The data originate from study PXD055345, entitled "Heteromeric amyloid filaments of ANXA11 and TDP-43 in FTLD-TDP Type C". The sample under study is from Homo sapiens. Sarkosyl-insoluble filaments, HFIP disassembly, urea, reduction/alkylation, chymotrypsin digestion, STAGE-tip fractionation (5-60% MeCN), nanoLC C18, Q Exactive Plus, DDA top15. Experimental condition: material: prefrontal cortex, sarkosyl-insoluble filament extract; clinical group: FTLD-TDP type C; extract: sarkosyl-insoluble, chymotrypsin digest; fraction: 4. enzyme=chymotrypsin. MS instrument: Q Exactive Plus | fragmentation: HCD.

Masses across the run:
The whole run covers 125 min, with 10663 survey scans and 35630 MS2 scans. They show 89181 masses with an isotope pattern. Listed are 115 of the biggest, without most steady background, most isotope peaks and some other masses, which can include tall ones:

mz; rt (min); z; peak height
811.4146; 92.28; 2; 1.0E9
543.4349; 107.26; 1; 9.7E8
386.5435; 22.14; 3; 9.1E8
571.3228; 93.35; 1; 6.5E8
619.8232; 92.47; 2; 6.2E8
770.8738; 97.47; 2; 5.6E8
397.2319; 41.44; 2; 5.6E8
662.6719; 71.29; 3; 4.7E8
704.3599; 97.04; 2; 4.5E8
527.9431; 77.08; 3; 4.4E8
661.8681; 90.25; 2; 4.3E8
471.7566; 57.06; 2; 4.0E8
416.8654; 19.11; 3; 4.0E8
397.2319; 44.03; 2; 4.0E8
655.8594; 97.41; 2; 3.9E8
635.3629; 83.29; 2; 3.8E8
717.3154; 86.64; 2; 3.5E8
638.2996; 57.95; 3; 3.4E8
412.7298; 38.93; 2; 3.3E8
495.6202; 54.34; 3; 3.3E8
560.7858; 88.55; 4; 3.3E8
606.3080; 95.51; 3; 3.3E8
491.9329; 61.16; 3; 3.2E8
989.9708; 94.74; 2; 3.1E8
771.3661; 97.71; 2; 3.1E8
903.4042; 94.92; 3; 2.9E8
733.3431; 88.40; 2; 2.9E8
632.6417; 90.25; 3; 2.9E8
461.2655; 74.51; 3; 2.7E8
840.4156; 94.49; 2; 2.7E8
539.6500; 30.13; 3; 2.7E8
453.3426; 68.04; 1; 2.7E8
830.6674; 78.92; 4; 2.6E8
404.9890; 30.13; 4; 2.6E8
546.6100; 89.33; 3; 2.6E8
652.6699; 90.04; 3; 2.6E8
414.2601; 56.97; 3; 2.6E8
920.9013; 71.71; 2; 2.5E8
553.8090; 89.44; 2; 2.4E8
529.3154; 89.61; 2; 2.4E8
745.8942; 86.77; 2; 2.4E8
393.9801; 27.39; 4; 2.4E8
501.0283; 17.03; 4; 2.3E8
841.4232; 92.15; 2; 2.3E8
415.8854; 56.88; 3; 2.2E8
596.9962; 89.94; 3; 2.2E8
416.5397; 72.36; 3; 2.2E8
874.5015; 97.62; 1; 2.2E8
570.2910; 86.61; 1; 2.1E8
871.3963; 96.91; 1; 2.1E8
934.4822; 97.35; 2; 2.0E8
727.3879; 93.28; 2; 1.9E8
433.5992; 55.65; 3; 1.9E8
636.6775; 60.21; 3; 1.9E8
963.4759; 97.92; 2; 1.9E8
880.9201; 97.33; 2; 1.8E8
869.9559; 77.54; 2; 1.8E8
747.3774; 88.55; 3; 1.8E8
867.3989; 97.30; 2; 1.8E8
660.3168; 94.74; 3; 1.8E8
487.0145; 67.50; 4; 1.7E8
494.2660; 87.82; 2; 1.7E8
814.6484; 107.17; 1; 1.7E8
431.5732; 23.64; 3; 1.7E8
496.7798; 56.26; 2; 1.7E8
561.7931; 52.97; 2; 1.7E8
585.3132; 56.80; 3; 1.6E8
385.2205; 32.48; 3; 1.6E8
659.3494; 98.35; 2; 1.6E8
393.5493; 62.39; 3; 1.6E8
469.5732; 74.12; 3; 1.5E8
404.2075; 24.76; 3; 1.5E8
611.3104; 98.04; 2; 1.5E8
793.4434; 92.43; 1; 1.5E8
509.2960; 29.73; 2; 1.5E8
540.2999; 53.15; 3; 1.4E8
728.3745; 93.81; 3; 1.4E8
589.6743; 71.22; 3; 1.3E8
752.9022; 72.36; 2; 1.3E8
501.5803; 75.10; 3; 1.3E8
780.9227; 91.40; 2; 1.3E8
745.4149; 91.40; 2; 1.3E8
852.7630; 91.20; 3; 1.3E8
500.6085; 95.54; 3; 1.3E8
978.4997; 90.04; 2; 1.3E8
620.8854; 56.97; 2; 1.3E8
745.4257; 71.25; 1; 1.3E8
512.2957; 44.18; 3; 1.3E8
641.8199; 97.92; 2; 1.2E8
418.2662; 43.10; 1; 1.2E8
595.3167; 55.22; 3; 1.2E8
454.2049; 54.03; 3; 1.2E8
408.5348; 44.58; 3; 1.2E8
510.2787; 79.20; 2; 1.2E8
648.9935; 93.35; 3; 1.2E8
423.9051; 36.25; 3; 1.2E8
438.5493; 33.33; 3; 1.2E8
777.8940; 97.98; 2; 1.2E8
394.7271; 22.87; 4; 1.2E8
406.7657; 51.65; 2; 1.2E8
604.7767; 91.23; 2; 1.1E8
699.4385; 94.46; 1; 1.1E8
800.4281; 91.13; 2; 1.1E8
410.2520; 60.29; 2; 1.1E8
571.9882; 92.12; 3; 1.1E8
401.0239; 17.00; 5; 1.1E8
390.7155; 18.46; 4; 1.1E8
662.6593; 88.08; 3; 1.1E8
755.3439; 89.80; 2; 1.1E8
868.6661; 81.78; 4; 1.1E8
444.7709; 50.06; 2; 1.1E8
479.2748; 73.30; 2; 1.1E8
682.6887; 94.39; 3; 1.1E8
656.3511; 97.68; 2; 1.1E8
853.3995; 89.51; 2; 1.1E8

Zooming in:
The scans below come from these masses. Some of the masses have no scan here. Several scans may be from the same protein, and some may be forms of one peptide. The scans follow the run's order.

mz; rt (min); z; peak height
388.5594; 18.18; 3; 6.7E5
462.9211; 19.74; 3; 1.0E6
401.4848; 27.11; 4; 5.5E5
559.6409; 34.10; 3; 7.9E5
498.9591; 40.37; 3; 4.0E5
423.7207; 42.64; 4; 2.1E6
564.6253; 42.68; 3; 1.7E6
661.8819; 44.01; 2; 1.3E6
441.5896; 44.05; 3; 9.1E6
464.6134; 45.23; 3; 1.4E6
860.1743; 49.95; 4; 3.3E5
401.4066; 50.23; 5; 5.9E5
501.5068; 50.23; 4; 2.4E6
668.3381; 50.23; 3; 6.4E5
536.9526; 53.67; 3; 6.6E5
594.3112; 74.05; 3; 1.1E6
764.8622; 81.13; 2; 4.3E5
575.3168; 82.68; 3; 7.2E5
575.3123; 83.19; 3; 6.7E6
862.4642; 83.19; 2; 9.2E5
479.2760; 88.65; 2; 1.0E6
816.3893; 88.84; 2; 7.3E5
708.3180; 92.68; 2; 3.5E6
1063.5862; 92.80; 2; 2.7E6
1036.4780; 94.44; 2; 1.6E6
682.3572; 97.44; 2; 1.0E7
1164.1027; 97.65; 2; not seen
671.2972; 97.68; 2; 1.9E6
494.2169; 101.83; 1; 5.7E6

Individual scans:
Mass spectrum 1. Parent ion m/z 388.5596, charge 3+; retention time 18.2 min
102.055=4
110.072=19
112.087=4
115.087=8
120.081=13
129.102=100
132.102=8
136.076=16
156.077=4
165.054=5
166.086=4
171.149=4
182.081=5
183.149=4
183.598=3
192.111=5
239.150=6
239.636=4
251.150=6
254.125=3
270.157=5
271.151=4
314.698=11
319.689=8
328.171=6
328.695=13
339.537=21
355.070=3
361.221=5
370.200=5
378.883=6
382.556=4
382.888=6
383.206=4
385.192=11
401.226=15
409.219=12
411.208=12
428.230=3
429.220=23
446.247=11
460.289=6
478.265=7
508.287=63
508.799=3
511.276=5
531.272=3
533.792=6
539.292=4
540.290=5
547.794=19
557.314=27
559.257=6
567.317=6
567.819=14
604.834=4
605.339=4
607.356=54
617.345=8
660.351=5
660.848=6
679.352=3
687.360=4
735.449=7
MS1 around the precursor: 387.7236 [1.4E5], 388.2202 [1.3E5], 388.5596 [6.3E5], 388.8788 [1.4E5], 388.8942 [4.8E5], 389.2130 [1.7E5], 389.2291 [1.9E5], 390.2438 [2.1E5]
Matched peaks: 166.086: y1 | 409.219: y3 | 508.287: y4 | 607.356: y5 | 735.449: y6 | 271.151: b2 | 328.171: b3 | 429.220: b4 | 557.314: b5 | 328.695: b6(2+) | 254.125: b2-NH3 | 156.077: b3-NH3(2+) | 411.208: b4-H2O | 540.290: b5-NH3 | 270.157: b5-H2O(2+) | 319.689: b6-H2O(2+) | 401.226: a4 | 382.556: p-H2O(3+) | 382.888: p-NH3(3+) | 112.087: imm(R-NH3) | 120.081: imm(F)
Suggested sequence: RNGTKVVRSF
Probability correct: 99%
Source protein: Synapsin-2 (SYN2, Q92777)

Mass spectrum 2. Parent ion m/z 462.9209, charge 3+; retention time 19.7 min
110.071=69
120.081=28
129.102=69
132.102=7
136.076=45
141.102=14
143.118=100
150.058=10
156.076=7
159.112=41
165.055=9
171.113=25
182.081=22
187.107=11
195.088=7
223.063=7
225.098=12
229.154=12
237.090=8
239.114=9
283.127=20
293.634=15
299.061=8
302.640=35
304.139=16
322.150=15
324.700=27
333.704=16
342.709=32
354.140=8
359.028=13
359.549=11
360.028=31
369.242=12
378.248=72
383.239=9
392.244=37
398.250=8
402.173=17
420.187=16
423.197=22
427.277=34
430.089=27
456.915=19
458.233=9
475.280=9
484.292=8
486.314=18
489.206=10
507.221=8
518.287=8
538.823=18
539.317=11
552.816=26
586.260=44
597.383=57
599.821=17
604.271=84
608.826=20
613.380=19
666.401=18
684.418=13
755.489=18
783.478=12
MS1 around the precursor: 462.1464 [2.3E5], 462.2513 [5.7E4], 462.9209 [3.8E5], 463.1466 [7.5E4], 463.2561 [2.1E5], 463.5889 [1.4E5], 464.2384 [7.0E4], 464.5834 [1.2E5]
Matched peaks: 182.081: y1 | 283.127: y2 | 420.187: y3 | 507.221: y4 | 604.271: y5 | 302.640: y5(2+) | 608.826: y11(2+) | 171.113: b2 | 398.250: b4 | 597.383: b6 | 684.418: b7 | 342.709: b7(2+) | 783.478: b8 | 392.244: b8(2+) | 484.292: b10(2+) | 552.816: b11(2+) | 402.173: y3-H2O | 489.206: y4-H2O | 586.260: y5-H2O | 293.634: y5-H2O(2+) | 599.821: y11-H2O(2+) | 666.401: b7-H2O | 333.704: b7-H2O(2+) | 383.239: b8-H2O(2+) | 475.280: b10-H2O(2+) | 143.118: a2 | 755.489: a8 | 456.915: p-H2O(3+) | 159.112: int SV-CO | 187.107: int SV | 225.098: int SH | 239.114: int HT | 304.139: int PSH-H2O | 322.150: int PSH | 423.197: int PSHT | 427.277: int ARAK | 110.071: imm(H) | 136.076: imm(Y)
Suggested sequence: GLARAKSVPSHTY
Probability correct: 99%
Source protein: Cyclin-dependent kinase 14 (CDK14, O94921)

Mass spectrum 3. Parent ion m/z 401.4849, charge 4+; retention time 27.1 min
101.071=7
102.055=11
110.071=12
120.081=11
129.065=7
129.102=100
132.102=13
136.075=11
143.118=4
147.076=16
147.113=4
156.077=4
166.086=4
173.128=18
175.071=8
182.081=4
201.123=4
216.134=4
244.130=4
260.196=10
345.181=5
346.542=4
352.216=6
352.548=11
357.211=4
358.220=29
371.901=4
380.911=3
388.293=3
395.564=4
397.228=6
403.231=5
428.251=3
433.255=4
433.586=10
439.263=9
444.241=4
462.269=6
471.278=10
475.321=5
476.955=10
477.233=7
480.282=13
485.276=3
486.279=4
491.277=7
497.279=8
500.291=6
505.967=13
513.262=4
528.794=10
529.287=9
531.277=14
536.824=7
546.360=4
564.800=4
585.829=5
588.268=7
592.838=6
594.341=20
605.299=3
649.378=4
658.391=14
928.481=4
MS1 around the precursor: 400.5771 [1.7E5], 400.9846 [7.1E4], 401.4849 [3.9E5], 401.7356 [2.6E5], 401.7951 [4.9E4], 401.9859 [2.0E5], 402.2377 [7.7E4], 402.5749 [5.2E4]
Matched peaks: 132.102: y1 | 260.196: y2 | 388.293: y3 | 475.321: y4 | 546.360: y5 | 536.824: y9(2+) | 358.220: y9(3+) | 594.341: y10(2+) | 658.391: y11(2+) | 439.263: y11(3+) | 476.955: y12(3+) | 505.967: y13(3+) | 175.071: b2 | 531.277: b5 | 529.287: b9(2+) | 564.800: b10(2+) | 491.277: b13(3+) | 585.829: y10-NH3(2+) | 649.378: y11-H2O(2+) | 513.262: b5-H2O | 147.076: a2 | 397.228: p-NH3(4+) | 357.211: int LKD | 444.241: int SLKD | 101.071: imm(Q) | 102.055: imm(E)
Suggested sequence: SSLKDERIQASKKL
Probability correct: 99%
Source protein: 6-phosphogluconate dehydrogenase, decarboxylating (PGD, P52209)

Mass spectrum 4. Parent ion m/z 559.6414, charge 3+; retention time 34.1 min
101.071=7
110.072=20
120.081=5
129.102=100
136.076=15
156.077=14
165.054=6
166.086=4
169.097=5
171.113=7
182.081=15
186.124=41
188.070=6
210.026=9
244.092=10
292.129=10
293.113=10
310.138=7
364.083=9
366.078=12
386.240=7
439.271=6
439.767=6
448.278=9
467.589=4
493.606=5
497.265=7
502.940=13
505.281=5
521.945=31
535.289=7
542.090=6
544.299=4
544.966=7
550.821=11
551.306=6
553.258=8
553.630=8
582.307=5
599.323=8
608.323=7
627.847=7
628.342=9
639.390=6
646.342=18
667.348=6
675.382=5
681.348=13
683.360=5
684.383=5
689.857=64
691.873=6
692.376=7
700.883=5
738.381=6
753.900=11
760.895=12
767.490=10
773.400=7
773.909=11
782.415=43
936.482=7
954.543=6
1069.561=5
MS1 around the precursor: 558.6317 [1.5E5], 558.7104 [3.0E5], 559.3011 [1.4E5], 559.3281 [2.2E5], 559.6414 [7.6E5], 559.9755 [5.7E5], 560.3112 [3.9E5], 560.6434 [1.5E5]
Matched peaks: 182.081: y1 | 310.138: y2 | 553.258: y4 | 936.482: y7 | 582.307: y9(2+) | 646.342: y11(2+) | 689.857: y12(2+) | 753.900: y13(2+) | 502.940: y13(3+) | 782.415: y14(2+) | 521.945: y14(3+) | 171.113: b2 | 386.240: b4 | 628.342: b7 | 684.383: b13(2+) | 292.129: y2-H2O | 293.113: y2-NH3 | 681.348: y12-NH3(2+) | 773.400: y14-H2O(2+) | 773.909: y14-NH3(2+) | 497.265: b6-NH3 | 675.382: b13-H2O(2+) | 553.630: p-H2O(3+) | 101.071: imm(Q) | 136.076: imm(Y)
Suggested sequence: IGKSGANINRIKDQY
Probability correct: 99%
Source protein: Vigilin (HDLBP, Q00341)

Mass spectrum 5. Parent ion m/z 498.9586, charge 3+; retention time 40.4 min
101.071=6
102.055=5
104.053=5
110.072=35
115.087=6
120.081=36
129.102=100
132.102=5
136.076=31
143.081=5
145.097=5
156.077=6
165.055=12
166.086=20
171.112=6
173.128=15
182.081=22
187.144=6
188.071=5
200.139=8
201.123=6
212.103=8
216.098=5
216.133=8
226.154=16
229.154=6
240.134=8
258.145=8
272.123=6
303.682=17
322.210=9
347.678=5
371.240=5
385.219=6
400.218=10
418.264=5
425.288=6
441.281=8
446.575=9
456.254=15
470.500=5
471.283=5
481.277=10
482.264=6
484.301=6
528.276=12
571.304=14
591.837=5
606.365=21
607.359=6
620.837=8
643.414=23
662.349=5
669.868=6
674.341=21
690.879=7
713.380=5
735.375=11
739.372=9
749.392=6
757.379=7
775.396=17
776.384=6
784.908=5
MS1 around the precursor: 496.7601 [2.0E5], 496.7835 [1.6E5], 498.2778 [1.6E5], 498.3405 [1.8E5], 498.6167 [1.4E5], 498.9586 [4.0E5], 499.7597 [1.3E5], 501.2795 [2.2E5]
Matched peaks: 132.102: y1 | 418.264: y4 | 643.414: y6 | 322.210: y6(2+) | 484.301: y9(2+) | 400.218: b4 | 528.276: b5 | 739.372: b7 | 201.123: y2-H2O | 101.071: imm(Q)
Suggested sequence: (+42.01)-AAKSQPNIPKAKSL
Probability correct: 90%
Source protein: 7-dehydrocholesterol reductase (DHCR7, Q9UBM7)

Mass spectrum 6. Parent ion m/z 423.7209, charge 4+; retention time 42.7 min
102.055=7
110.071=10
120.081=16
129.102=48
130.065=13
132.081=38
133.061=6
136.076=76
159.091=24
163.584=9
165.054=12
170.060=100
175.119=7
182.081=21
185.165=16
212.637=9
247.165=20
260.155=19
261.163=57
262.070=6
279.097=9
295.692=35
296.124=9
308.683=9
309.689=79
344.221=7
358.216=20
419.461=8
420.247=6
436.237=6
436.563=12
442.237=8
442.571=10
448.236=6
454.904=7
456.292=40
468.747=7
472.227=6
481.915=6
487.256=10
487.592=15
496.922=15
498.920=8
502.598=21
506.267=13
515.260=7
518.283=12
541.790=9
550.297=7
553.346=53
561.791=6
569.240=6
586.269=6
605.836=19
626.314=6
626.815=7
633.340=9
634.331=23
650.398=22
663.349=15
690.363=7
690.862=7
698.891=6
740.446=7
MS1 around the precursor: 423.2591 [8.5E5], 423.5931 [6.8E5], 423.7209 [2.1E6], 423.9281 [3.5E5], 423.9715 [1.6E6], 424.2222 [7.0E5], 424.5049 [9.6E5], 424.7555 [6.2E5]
Matched peaks: 182.081: y1 | 296.124: y2 | 468.747: y7(2+) | 518.283: y8(2+) | 502.598: y12(3+) | 472.227: b3 | 586.269: b4 | 279.097: y2-NH3 | 163.584: b2-NH3(2+) | 569.240: b4-NH3 | 561.791: b9-NH3(2+) | 626.314: b10-NH3(2+) | 690.363: b11-NH3(2+) | 419.461: p-NH3(4+) | 102.055: imm(E) | 136.076: imm(Y) | 159.091: imm(W) | 626.815: b10-NH3(2+) isotope | 690.862: b11-NH3(2+) isotope
Suggested sequence: WRENAVRLNEKNY
Probability correct: 98%
Source protein: V-type proton ATPase subunit H (ATP6V1H, Q9UI12)

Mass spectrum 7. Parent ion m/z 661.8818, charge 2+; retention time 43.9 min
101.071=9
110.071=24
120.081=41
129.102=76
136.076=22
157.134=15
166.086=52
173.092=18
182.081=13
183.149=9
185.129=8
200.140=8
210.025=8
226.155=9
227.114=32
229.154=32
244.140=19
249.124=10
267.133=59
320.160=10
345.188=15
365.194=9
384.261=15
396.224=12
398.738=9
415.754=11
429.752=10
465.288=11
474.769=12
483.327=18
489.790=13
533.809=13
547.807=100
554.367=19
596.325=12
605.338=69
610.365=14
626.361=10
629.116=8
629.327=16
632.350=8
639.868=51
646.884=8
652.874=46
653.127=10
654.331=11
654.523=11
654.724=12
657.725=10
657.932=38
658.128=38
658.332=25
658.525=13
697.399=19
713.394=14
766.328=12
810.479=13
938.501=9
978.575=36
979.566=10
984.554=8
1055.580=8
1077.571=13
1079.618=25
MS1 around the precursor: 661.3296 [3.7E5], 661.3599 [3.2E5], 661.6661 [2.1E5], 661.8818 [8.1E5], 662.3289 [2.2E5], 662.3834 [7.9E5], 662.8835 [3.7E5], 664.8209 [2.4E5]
Matched peaks: 229.154: y2 | 610.365: y5 | 697.399: y6 | 810.479: y7 | 978.575: y9 | 489.790: y9(2+) | 1079.618: y10 | 244.140: b2 | 345.188: b3 | 626.361: b6 | 713.394: b7 | 938.501: b9 | 547.807: b10(2+) | 227.114: b2-NH3 | 1077.571: b10-NH3 | 652.874: p-H2O(2+) | 101.071: imm(Q)
Suggested sequence: SRTPALSPQRPL
Probability correct: 99%
Source protein: Synapsin-2 (SYN2, Q92777)

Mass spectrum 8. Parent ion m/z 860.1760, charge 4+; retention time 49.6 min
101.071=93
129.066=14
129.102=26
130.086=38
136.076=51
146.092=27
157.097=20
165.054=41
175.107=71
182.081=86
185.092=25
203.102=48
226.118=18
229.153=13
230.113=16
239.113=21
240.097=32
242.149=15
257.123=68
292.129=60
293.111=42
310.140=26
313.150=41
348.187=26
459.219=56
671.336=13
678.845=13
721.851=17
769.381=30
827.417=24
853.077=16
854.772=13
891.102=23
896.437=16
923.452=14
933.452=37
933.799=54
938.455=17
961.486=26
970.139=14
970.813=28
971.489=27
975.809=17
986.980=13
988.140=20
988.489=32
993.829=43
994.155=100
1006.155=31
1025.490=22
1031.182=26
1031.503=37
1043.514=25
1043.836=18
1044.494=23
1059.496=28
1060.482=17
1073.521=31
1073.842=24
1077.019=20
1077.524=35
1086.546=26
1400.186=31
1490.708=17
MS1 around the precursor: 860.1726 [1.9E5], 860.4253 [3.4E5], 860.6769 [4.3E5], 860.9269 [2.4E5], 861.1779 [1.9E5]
Matched peaks: 182.081: y1 | 310.140: y2 | 1059.496: y9 | 769.381: y13(2+) | 1077.019: y19(2+) | 961.486: y26(3+) | 993.829: y27(3+) | 203.102: b2 | 459.219: b4 | 1043.514: b29(3+) | 292.129: y2-H2O | 293.111: y2-NH3 | 185.092: b2-H2O | 313.150: b3-H2O | 1025.490: b10-NH3 | 175.107: a2 | 101.071: imm(Q) | 136.076: imm(Y) | 994.155: y27(3+) isotope | 1077.524: y19(2+) isotope
Suggested sequence: TTQQPQSGTLKDPDSSKTPPQRPPPQGC(+57.02)LQY
Probability correct: 90%
Source protein: a variant or close relative of Synapsin-2 (SYN2, Q92777)

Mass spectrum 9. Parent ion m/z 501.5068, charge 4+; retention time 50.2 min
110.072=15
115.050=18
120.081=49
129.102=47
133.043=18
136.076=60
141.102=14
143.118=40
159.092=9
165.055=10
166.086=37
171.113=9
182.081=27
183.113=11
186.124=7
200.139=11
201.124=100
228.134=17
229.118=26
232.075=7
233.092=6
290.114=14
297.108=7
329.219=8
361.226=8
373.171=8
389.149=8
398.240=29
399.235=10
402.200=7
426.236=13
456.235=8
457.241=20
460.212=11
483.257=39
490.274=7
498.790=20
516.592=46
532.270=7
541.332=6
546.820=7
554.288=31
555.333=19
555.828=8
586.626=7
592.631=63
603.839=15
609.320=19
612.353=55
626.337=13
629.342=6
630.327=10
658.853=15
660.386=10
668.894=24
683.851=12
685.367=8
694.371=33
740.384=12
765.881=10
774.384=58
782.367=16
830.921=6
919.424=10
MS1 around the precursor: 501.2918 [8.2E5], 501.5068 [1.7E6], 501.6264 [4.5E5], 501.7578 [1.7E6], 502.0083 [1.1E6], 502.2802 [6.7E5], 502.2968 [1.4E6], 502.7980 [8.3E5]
Matched peaks: 182.081: y1 | 297.108: y2 | 782.367: y7 | 919.424: y8 | 460.212: y8(2+) | 609.320: y11(2+) | 658.853: y12(2+) | 694.371: y13(2+) | 774.384: y14(2+) | 516.592: y14(3+) | 830.921: y15(2+) | 554.288: y15(3+) | 592.631: y16(3+) | 630.327: y17(3+) | 115.050: b2 | 228.134: b3 | 685.367: y13-H2O(2+) | 765.881: y14-NH3(2+) | 200.139: a3 | 389.149: int DIC(+57.02) | 110.072: imm(H) | 133.043: imm(C(cam)) | 136.076: imm(Y)
Suggested sequence: GGLDIC(+57.02)AVKAVHGKDGKDY
Probability correct: 99%
Source protein: Synapsin-2 (SYN2, Q92777)

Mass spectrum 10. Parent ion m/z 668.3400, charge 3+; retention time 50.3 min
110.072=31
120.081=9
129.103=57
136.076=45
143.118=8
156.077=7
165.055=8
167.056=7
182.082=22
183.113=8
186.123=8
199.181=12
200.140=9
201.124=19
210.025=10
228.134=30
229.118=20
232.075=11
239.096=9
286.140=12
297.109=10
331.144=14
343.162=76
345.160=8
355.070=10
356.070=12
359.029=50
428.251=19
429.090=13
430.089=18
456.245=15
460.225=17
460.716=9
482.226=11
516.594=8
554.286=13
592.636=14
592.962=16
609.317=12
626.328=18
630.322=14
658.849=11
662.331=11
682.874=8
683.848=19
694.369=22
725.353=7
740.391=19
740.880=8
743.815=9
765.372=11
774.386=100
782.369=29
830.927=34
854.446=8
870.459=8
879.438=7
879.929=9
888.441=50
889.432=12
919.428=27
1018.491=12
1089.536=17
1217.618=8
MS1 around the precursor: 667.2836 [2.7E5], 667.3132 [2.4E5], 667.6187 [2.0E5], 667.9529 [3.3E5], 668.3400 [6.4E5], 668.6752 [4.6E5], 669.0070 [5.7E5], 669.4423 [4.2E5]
The same neutral mass as scan 9, in a different charge state and at about the same time. The peaks in common include scan 9's y7, y8, y11(2+), y12(2+), y13(2+), y14(2+), y15(2+) and y17(3+).
Matched peaks: 182.082: y1 | 297.109: y2 | 482.226: y4 | 725.353: y6 | 782.369: y7 | 919.428: y8 | 460.225: y8(2+) | 1018.491: y9 | 1089.536: y10 | 1217.618: y11 | 609.317: y11(2+) | 658.849: y12(2+) | 694.369: y13(2+) | 774.386: y14(2+) | 830.927: y15(2+) | 888.441: y16(2+) | 630.322: y17(3+) | 228.134: b3 | 343.162: b4 | 456.245: b5 | 765.372: y14-H2O(2+) | 879.438: y16-H2O(2+) | 879.929: y16-NH3(2+) | 200.140: a3 | 428.251: a5 | 662.331: p-H2O(3+) | 186.123: int GK | 201.124: int LD-CO | 229.118: int LD | 232.075: int C(+57.02)A | 286.140: int GLD | 331.144: int C(+57.02)AV | 345.160: int IC(+57.02)A | 110.072: imm(H) | 136.076: imm(Y)
Suggested sequence: GGLDIC(+57.02)AVKAVHGKDGKDY
Probability correct: 99%
Source protein: Synapsin-2 (SYN2, Q92777)

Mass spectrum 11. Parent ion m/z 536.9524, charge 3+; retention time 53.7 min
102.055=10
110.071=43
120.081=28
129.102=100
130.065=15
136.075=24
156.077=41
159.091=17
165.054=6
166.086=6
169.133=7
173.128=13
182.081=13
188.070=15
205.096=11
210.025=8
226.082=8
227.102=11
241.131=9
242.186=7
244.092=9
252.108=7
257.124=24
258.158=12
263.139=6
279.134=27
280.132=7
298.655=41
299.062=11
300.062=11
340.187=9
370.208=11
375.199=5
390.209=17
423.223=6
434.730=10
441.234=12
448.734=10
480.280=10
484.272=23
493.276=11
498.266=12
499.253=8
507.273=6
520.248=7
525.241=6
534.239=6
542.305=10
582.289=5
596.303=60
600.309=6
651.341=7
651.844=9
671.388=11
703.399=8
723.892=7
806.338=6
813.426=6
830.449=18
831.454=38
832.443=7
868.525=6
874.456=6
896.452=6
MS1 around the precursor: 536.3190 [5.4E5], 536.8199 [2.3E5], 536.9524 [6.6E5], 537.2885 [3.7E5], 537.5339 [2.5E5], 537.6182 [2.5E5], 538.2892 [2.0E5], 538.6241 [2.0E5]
Matched peaks: 156.077: y1 | 257.124: y2 | 370.208: y3 | 499.253: y4 | 596.303: y5 | 298.655: y5(2+) | 244.092: b2 | 507.273: b8(2+) | 226.082: b2-H2O | 582.289: b5-H2O | 448.734: b7-H2O(2+) | 498.266: b8-H2O(2+) | 102.055: a1 | 340.187: int PEI | 441.234: int PEIT | 110.071: imm(H) | 159.091: imm(W)
Suggested sequence: ENVKEKWVPEITH
Probability correct: 99%
Source protein: Cell division control protein 42 homolog (CDC42, P60953)

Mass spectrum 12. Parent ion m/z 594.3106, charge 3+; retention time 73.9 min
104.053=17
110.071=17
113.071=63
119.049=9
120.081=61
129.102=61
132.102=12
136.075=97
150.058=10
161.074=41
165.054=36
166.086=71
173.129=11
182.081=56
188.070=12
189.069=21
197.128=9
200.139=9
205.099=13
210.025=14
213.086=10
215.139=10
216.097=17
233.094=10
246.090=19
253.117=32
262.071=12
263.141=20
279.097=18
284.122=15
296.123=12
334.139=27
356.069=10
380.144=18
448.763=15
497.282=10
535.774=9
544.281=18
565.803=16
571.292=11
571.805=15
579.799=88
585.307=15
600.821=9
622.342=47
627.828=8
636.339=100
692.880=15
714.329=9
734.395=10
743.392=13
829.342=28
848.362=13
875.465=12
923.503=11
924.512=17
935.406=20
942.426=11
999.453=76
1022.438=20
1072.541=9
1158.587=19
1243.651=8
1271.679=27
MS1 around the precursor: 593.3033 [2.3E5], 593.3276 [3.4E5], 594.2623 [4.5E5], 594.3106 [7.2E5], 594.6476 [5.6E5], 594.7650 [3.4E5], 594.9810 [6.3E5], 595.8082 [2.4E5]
Matched peaks: 182.081: y1 | 296.123: y2 | 200.139: b2 | 875.465: b7 | 544.281: b9(2+) | 1158.587: b10 | 579.799: b10(2+) | 1271.679: b11 | 636.339: b11(2+) | 692.880: b12(2+) | 743.392: b13(2+) | 279.097: y2-NH3 | 380.144: y3-NH3 | 535.774: b9-NH3(2+) | 571.292: b10-NH3(2+) | 627.828: b11-NH3(2+) | 734.395: b13-H2O(2+) | 284.122: int PDA | 136.075: imm(Y)
Suggested sequence: AKLQRDYPDALITNY
Probability correct: 99%
Source protein: Mitochondrial inner membrane protein Mpv17 (MPV17, P39210)

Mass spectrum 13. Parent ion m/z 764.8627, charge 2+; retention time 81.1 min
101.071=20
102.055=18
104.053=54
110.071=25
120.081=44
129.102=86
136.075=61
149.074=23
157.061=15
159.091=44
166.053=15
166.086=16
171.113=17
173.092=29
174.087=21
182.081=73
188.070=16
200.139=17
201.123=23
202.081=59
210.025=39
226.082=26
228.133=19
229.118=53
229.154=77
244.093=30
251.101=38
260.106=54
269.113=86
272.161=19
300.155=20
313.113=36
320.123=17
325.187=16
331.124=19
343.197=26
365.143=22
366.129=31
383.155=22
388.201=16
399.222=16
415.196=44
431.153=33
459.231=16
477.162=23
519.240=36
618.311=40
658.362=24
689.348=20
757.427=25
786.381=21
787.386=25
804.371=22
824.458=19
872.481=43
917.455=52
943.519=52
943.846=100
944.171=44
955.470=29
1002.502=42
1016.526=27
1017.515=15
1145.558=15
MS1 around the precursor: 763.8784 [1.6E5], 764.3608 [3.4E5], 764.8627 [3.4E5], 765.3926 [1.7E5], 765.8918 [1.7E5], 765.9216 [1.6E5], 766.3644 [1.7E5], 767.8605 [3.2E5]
Matched peaks: 182.081: y1 | 269.113: y2 | 383.155: y3 | 260.106: b2 | 388.201: b3 | 519.240: b4 | 618.311: b5 | 689.348: b6 | 804.371: b7 | 917.455: b8 | 459.231: b8(2+) | 1016.526: b9 | 1145.558: b10 | 251.101: y2-H2O | 365.143: y3-H2O | 366.129: y3-NH3 | 300.155: int ADL | 313.113: int ENS-H2O | 331.124: int ENS | 399.222: int VADL | 101.071: imm(Q) | 102.055: imm(E) | 104.053: imm(M) | 136.075: imm(Y)
Suggested sequence: MQKMVADLVENSY via the M+1 peak
Probability correct: 99%
Source protein: Vigilin (HDLBP, Q00341)

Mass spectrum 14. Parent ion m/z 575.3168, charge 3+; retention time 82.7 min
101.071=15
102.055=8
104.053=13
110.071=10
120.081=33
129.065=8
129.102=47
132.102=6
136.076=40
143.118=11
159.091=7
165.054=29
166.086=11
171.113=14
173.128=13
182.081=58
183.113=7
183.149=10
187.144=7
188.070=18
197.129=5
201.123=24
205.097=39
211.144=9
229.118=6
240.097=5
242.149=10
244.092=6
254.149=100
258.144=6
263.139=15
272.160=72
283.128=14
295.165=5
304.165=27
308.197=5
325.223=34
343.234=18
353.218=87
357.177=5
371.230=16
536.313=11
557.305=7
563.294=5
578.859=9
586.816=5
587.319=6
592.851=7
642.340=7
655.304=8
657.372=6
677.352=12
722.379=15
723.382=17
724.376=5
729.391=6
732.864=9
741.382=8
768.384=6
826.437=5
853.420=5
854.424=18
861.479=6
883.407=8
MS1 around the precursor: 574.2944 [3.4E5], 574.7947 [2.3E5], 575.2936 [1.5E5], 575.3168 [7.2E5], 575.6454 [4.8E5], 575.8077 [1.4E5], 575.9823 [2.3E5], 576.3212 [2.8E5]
Matched peaks: 182.081: y1 | 283.128: y2 | 343.234: b3 | 861.479: b8 | 536.313: b10(2+) | 592.851: b11(2+) | 657.372: b12(2+) | 325.223: b3-H2O | 244.092: int GGE | 254.149: int TLG-H2O | 272.160: int TLG | 357.177: int LGGE | 101.071: imm(Q) | 102.055: imm(E) | 120.081: imm(F) | 136.076: imm(Y)
Suggested sequence: KTLGGEKFPLIEQTY
Probability correct: 90%
Source protein: Synapsin-2 (SYN2, Q92777)

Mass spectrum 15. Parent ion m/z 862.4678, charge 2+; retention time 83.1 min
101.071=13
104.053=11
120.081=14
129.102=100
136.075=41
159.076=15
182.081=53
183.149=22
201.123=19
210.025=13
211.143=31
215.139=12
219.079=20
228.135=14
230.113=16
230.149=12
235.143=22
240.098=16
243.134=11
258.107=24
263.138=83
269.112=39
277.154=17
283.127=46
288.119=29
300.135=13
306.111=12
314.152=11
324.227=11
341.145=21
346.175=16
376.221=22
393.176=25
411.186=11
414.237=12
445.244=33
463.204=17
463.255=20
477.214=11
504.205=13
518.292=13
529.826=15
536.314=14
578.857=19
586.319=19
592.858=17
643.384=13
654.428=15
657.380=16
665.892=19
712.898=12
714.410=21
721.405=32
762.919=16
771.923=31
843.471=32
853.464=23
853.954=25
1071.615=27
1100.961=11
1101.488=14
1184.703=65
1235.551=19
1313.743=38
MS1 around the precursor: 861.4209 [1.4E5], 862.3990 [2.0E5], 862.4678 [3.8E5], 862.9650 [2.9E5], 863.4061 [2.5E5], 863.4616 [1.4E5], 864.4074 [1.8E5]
The same neutral mass as scan 14, at another charge and at about the same time. The peaks in common include scan 14's b10(2+), b11(2+), b12(2+), y1 and y2.
Matched peaks: 182.081: y1 | 283.127: y2 | 411.186: y3 | 230.149: b2 | 586.319: b6 | 714.410: b7 | 1071.615: b10 | 536.314: b10(2+) | 1184.703: b11 | 592.858: b11(2+) | 1313.743: b12 | 657.380: b12(2+) | 721.405: b13(2+) | 771.923: b14(2+) | 393.176: y3-H2O | 843.471: b8-H2O | 712.898: b13-NH3(2+) | 762.919: b14-H2O(2+) | 853.464: p-H2O(2+) | 853.954: p-NH3(2+) | 183.149: int PL-CO | 211.143: int PL | 215.139: int TL | 228.135: int LGG | 230.113: int QT | 240.098: int EQ-H2O | 243.134: int IE | 258.107: int EQ | 324.227: int PLI | 101.071: imm(Q) | 120.081: imm(F) | 136.075: imm(Y)
Suggested sequence: KTLGGEKFPLIEQTY
Probability correct: 99%
Source protein: Synapsin-2 (SYN2, Q92777)

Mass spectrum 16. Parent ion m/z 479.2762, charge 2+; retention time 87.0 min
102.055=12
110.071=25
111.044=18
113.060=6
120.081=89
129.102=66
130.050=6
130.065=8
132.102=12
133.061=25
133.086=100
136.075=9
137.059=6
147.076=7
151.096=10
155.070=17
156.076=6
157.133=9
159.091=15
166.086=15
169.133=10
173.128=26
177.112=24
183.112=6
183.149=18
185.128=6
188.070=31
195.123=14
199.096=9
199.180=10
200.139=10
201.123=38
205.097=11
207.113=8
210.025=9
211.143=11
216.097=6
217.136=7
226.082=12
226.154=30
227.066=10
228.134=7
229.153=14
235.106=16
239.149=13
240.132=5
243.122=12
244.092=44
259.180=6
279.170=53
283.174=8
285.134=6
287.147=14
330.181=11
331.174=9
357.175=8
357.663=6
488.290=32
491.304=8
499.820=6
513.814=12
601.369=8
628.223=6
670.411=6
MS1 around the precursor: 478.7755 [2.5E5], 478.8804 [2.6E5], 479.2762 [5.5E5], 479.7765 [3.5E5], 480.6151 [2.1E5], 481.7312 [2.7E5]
Matched peaks: 132.102: y1 | 488.290: y4 | 601.369: y5 | 244.092: b2 | 357.175: b3 | 226.082: b2-H2O | 227.066: b2-NH3 | 216.097: a2
Suggested sequence: DQIIPKML
Probability correct: 65%
Source protein: Protein O-glucosyltransferase 1 (POGLUT1, Q8NBL1), if the peptide is right

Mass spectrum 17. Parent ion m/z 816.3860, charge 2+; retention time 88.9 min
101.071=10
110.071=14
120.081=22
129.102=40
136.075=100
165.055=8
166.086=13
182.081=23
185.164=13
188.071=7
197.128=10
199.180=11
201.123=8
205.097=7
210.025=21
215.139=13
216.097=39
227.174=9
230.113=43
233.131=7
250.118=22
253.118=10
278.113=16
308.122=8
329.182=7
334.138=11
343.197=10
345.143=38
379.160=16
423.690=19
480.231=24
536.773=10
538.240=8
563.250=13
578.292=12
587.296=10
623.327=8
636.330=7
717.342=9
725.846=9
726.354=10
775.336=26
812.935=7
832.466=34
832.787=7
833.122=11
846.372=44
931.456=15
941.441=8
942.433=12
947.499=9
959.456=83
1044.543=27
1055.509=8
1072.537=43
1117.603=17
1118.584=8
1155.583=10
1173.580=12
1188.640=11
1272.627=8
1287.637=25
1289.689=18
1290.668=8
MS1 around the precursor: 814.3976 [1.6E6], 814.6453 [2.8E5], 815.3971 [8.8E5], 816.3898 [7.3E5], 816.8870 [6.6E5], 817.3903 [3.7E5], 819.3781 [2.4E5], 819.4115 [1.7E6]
Matched peaks: 182.081: y1 | 345.143: y2 | 563.250: b4 | 775.336: b6 | 846.372: b7 | 423.690: b7(2+) | 959.456: b8 | 480.231: b8(2+) | 1072.537: b9 | 536.773: b9(2+) | 1173.580: b10 | 587.296: b10(2+) | 1287.637: b11 | 725.846: b12(2+) | 941.441: b8-H2O | 942.433: b8-NH3 | 1055.509: b9-NH3 | 1155.583: b10-H2O | 578.292: b10-H2O(2+) | 717.342: b12-NH3(2+) | 101.071: a1 | 931.456: a8 | 1044.543: a9 | 197.128: int IT-H2O | 199.180: int LI-CO | 215.139: int IT | 216.097: int TN | 227.174: int LI | 250.118: int NY-CO | 278.113: int NY | 329.182: int ITN | 379.160: int TNY | 136.075: imm(Y) | 726.354: b12(2+) isotope
Suggested sequence: QRDYPDALITNYY
Probability correct: 99%
Source protein: Mitochondrial inner membrane protein Mpv17 (MPV17, P39210)

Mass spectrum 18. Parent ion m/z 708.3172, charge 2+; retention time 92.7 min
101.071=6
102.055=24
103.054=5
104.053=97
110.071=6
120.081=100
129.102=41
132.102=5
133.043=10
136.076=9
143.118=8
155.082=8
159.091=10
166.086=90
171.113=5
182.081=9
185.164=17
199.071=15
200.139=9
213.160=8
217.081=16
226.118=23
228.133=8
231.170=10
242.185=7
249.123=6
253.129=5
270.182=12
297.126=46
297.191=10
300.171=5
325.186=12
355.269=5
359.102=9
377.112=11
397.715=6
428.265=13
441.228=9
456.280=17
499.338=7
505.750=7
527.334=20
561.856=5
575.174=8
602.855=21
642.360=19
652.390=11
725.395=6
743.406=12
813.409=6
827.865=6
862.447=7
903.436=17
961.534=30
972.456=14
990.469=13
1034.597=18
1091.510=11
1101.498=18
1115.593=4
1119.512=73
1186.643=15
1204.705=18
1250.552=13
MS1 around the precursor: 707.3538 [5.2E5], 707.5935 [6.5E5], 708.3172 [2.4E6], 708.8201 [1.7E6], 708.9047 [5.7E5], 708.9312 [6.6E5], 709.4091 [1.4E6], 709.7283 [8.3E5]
Matched peaks: 166.086: y1 | 297.126: y2 | 242.185: b2 | 428.265: b3 | 527.334: b4 | 642.360: b5 | 743.406: b6 | 903.436: b7 | 990.469: b8 | 1119.512: b9 | 1250.552: b10 | 725.395: b6-H2O | 972.456: b8-H2O | 1101.498: b9-H2O | 499.338: a4 | 1091.510: a9 | 199.071: int DT-H2O | 217.081: int DT | 300.171: int LW | 359.102: int DTC(+57.02)-H2O | 377.112: int DTC(+57.02) | 102.055: imm(E) | 104.053: imm(M) | 120.081: imm(F) | 133.043: imm(C(cam)) | 159.091: imm(W)
Suggested sequence: KLWVDTC(+57.02)SEMF
Probability correct: 99%
Source protein: Synapsin-2 (SYN2, Q92777)

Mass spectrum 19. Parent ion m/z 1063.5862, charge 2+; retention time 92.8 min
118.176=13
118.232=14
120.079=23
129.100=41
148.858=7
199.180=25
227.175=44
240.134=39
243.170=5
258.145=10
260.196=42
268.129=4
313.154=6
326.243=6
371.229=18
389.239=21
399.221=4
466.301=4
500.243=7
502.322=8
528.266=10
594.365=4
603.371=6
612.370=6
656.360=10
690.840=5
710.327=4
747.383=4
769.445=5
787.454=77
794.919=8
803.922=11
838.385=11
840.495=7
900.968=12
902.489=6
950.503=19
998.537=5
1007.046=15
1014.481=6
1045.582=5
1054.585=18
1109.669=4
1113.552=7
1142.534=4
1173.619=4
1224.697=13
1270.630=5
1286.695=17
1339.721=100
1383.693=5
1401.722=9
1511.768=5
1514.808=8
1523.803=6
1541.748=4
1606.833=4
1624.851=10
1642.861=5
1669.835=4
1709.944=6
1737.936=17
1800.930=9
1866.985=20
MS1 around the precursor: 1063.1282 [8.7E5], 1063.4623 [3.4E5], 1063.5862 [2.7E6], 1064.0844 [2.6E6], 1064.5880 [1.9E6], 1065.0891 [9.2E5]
Matched peaks: 260.196: y2 | 389.239: y3 | 502.322: y4 | 603.371: y5 | 787.454: y7 | 902.489: y8 | 1173.619: y10 | 1286.695: y11 | 1401.722: y12 | 1514.808: y13 | 1642.861: y14 | 1800.930: y16 | 900.968: y16(2+) | 950.503: y17(2+) | 1007.046: y18(2+) | 227.175: b2 | 326.243: b3 | 612.370: b6 | 1109.669: b10 | 1224.697: b11 | 1339.721: b12 | 1523.803: b14 | 1624.851: b15 | 1737.936: b16 | 1866.985: b17 | 243.170: y2-NH3 | 371.229: y3-H2O | 769.445: y7-H2O | 998.537: y18-NH3(2+) | 466.301: b5-H2O | 594.365: b6-H2O | 1606.833: b15-H2O | 803.922: b15-H2O(2+) | 199.180: a2 | 1709.944: a16 | 1054.585: p-H2O(2+) | 240.134: int EK-H2O | 258.145: int EK | 399.221: int PSTI | 500.243: int DLRD | 528.266: int PSTIE | 656.360: int PSTIEK
Suggested sequence: LLVGTQIDLRDDPSTIEKL
Probability correct: 99%
Source protein: Cell division control protein 42 homolog (CDC42, P60953)

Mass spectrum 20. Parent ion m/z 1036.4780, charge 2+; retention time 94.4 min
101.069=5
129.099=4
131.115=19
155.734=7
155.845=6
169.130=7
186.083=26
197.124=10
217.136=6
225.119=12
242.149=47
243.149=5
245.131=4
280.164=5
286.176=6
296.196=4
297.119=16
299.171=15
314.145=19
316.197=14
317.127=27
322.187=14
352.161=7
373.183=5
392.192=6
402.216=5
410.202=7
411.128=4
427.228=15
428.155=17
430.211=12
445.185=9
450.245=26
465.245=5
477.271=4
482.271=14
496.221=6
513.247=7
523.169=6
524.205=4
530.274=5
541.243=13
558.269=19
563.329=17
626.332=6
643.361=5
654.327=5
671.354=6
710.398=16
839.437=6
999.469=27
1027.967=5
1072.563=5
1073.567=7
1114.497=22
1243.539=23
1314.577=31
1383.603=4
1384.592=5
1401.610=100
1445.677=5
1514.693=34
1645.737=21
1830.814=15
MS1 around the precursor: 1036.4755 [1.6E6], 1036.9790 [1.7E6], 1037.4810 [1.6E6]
Matched peaks: 322.187: y2 | 450.245: y3 | 563.329: y4 | 710.398: y5 | 839.437: y6 | 999.469: y7 | 1114.497: y8 | 1243.539: y9 | 1314.577: y10 | 1401.610: y11 | 1514.693: y12 | 1645.737: y13 | 1830.814: y15 | 242.149: b2 | 299.171: b3 | 427.228: b4 | 558.269: b5 | 671.354: b6 | 1383.603: y11-H2O | 1384.592: y11-NH3 | 410.202: b4-NH3 | 541.243: b5-NH3 | 654.327: b6-NH3 | 530.274: a5 | 643.361: a6 | 1027.967: p-NH3(2+) | 217.136: int MI-CO | 245.131: int MI | 314.145: int QGQ | 317.127: int GQM | 430.211: int GQMI | 445.185: int QGQM
Suggested sequence: LQGQMISAEDC(+57.02)EFIQRF
Probability correct: 99%
Source protein: V-type proton ATPase subunit H (ATP6V1H, Q9UI12)

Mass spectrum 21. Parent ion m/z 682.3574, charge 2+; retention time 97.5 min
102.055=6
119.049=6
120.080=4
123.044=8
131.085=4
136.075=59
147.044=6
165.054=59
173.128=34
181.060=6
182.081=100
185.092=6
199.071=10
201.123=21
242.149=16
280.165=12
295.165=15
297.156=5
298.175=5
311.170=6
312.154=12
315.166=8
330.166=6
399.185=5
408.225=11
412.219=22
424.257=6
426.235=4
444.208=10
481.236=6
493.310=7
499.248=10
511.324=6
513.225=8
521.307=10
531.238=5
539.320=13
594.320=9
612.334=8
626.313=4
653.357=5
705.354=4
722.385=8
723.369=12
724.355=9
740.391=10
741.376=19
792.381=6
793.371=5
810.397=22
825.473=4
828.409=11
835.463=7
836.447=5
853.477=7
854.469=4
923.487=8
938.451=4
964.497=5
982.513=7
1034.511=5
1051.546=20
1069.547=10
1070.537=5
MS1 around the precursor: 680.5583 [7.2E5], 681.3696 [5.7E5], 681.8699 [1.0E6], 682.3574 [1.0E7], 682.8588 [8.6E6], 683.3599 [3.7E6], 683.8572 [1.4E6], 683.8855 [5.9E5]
Matched peaks: 182.081: y1 | 295.165: y2 | 242.149: b3 | 426.235: b5 | 539.320: b6 | 653.357: b7 | 740.391: b8 | 853.477: b9 | 982.513: b10 | 1069.547: b11 | 408.225: b5-H2O | 521.307: b6-H2O | 722.385: b8-H2O | 723.369: b8-NH3 | 835.463: b9-H2O | 836.447: b9-NH3 | 964.497: b10-H2O | 1051.546: b11-H2O | 511.324: a6 | 173.128: int SI-CO | 185.092: int PS | 201.123: int SI | 280.165: int LPS-H2O | 297.156: int SIN-H2O | 298.175: int LPS | 312.154: int SLE-H2O | 315.166: int SIN | 330.166: int SLE | 412.219: int PSIN | 444.208: int NSLE | 499.248: int PSINS | 612.334: int PSINSL | 102.055: imm(E) | 136.075: imm(Y)
Suggested sequence: AGLPSINSLESIY
Probability correct: 99%
Source protein: Synapsin-2 (SYN2, Q92777)

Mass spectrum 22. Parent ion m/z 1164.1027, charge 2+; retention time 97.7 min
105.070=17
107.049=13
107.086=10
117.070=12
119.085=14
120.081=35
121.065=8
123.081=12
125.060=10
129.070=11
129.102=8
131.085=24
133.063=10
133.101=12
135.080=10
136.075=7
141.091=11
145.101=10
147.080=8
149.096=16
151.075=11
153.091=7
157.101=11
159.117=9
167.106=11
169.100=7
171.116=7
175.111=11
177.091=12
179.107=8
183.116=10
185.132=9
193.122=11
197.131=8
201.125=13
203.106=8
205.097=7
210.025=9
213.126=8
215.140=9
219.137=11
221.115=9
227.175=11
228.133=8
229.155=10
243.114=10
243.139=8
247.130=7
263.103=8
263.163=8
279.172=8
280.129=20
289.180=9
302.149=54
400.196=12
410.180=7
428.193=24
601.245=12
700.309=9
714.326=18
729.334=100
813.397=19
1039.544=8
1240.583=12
Matched peaks: no ion series assigned
Suggested sequence: no confident match

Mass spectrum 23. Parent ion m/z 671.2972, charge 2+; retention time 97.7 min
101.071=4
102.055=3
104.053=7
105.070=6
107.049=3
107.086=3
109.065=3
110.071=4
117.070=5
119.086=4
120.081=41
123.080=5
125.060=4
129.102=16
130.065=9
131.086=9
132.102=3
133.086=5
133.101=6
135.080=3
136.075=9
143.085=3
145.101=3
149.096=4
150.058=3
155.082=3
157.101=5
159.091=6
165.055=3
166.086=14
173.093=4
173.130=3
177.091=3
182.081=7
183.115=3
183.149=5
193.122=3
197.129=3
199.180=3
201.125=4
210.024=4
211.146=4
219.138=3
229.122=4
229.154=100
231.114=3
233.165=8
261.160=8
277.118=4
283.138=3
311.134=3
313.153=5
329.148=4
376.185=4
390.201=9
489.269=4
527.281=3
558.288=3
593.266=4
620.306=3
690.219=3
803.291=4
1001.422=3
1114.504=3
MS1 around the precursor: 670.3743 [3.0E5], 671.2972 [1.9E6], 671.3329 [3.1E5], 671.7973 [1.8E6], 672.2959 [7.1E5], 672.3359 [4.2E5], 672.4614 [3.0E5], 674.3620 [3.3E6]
Matched peaks: 132.102: y1 | 229.154: y2 | 261.160: b2 | 390.201: b3 | 489.269: b4 | 620.306: b5 | 211.146: y2-H2O | 233.165: a2 | 231.114: int VM | 277.118: int FE | 376.185: int FEV | 102.055: imm(E) | 104.053: imm(M) | 120.081: imm(F)
Suggested sequence: IFEVMDC(+57.02)SMPL
Probability correct: 95%
Source protein: Synapsin-2 (SYN2, Q92777)

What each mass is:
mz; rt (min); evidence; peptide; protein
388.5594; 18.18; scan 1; RNGTKVVRSF; SYN2
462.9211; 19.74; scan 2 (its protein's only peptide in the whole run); GLARAKSVPSHTY; CDK14 (rests on one peptide)
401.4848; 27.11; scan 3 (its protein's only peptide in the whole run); SSLKDERIQASKKL; PGD (rests on one peptide)
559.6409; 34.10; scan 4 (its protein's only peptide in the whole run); IGKSGANINRIKDQY; HDLBP (rests on one peptide)
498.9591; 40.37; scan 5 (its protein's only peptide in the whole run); (+42.01)-AAKSQPNIPKAKSL; DHCR7 (rests on one peptide)
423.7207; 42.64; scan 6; WRENAVRLNEKNY; ATP6V1H
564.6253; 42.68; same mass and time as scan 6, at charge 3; WRENAVRLNEKNY; ATP6V1H
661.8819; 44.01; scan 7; SRTPALSPQRPL; SYN2
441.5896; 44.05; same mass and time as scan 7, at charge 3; SRTPALSPQRPL; SYN2
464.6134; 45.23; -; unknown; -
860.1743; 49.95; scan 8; TTQQPQSGTLKDPDSSKTPPQRPPPQGC(+57.02)LQY; a variant or close relative of SYN2
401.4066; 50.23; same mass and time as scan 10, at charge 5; GGLDIC(+57.02)AVKAVHGKDGKDY; SYN2
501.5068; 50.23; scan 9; GGLDIC(+57.02)AVKAVHGKDGKDY; SYN2
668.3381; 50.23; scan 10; GGLDIC(+57.02)AVKAVHGKDGKDY; SYN2
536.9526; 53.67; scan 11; ENVKEKWVPEITH; CDC42
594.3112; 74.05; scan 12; AKLQRDYPDALITNY; MPV17
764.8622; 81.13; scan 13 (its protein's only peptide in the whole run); MQKMVADLVENSY via the M+1 peak; HDLBP (rests on one peptide)
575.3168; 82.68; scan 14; KTLGGEKFPLIEQTY; SYN2
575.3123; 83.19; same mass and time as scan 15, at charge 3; KTLGGEKFPLIEQTY; SYN2
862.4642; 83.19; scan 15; KTLGGEKFPLIEQTY; SYN2
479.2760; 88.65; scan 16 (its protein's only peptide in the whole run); DQIIPKML (uncertain); POGLUT1, if the peptide is right (rests on one peptide)
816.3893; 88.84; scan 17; QRDYPDALITNYY; MPV17
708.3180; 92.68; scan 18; KLWVDTC(+57.02)SEMF; SYN2
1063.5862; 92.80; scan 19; LLVGTQIDLRDDPSTIEKL; CDC42
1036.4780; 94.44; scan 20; LQGQMISAEDC(+57.02)EFIQRF; ATP6V1H
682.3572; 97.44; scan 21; AGLPSINSLESIY; SYN2
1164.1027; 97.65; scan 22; unknown; -
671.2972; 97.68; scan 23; IFEVMDC(+57.02)SMPL; SYN2
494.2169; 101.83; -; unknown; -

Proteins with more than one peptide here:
- Scans 1, 7, 8, 9, 10, 14, 15, 18, 21 and 23: 8 peptides of Synapsin-2 (SYN2, Q92777) or of its close relatives.
- Scans 4 and 13: 2 peptides of Vigilin (HDLBP, Q00341). These scans cover residues 451-465 and 570-582 of its 1268 residues.
- Scans 6 and 20: 2 peptides of V-type proton ATPase subunit H (ATP6V1H, Q9UI12). These scans cover residues 37-53 and 376-388 of its 483 residues.
- Scans 11 and 19: 2 peptides of Cell division control protein 42 homolog (CDC42, P60953). These scans cover residues 91-103 and 111-129 of its 191 residues.
- Scans 12 and 17: 2 peptides of Mitochondrial inner membrane protein Mpv17 (MPV17, P39210). These scans cover residues 121-136 of its 176 residues.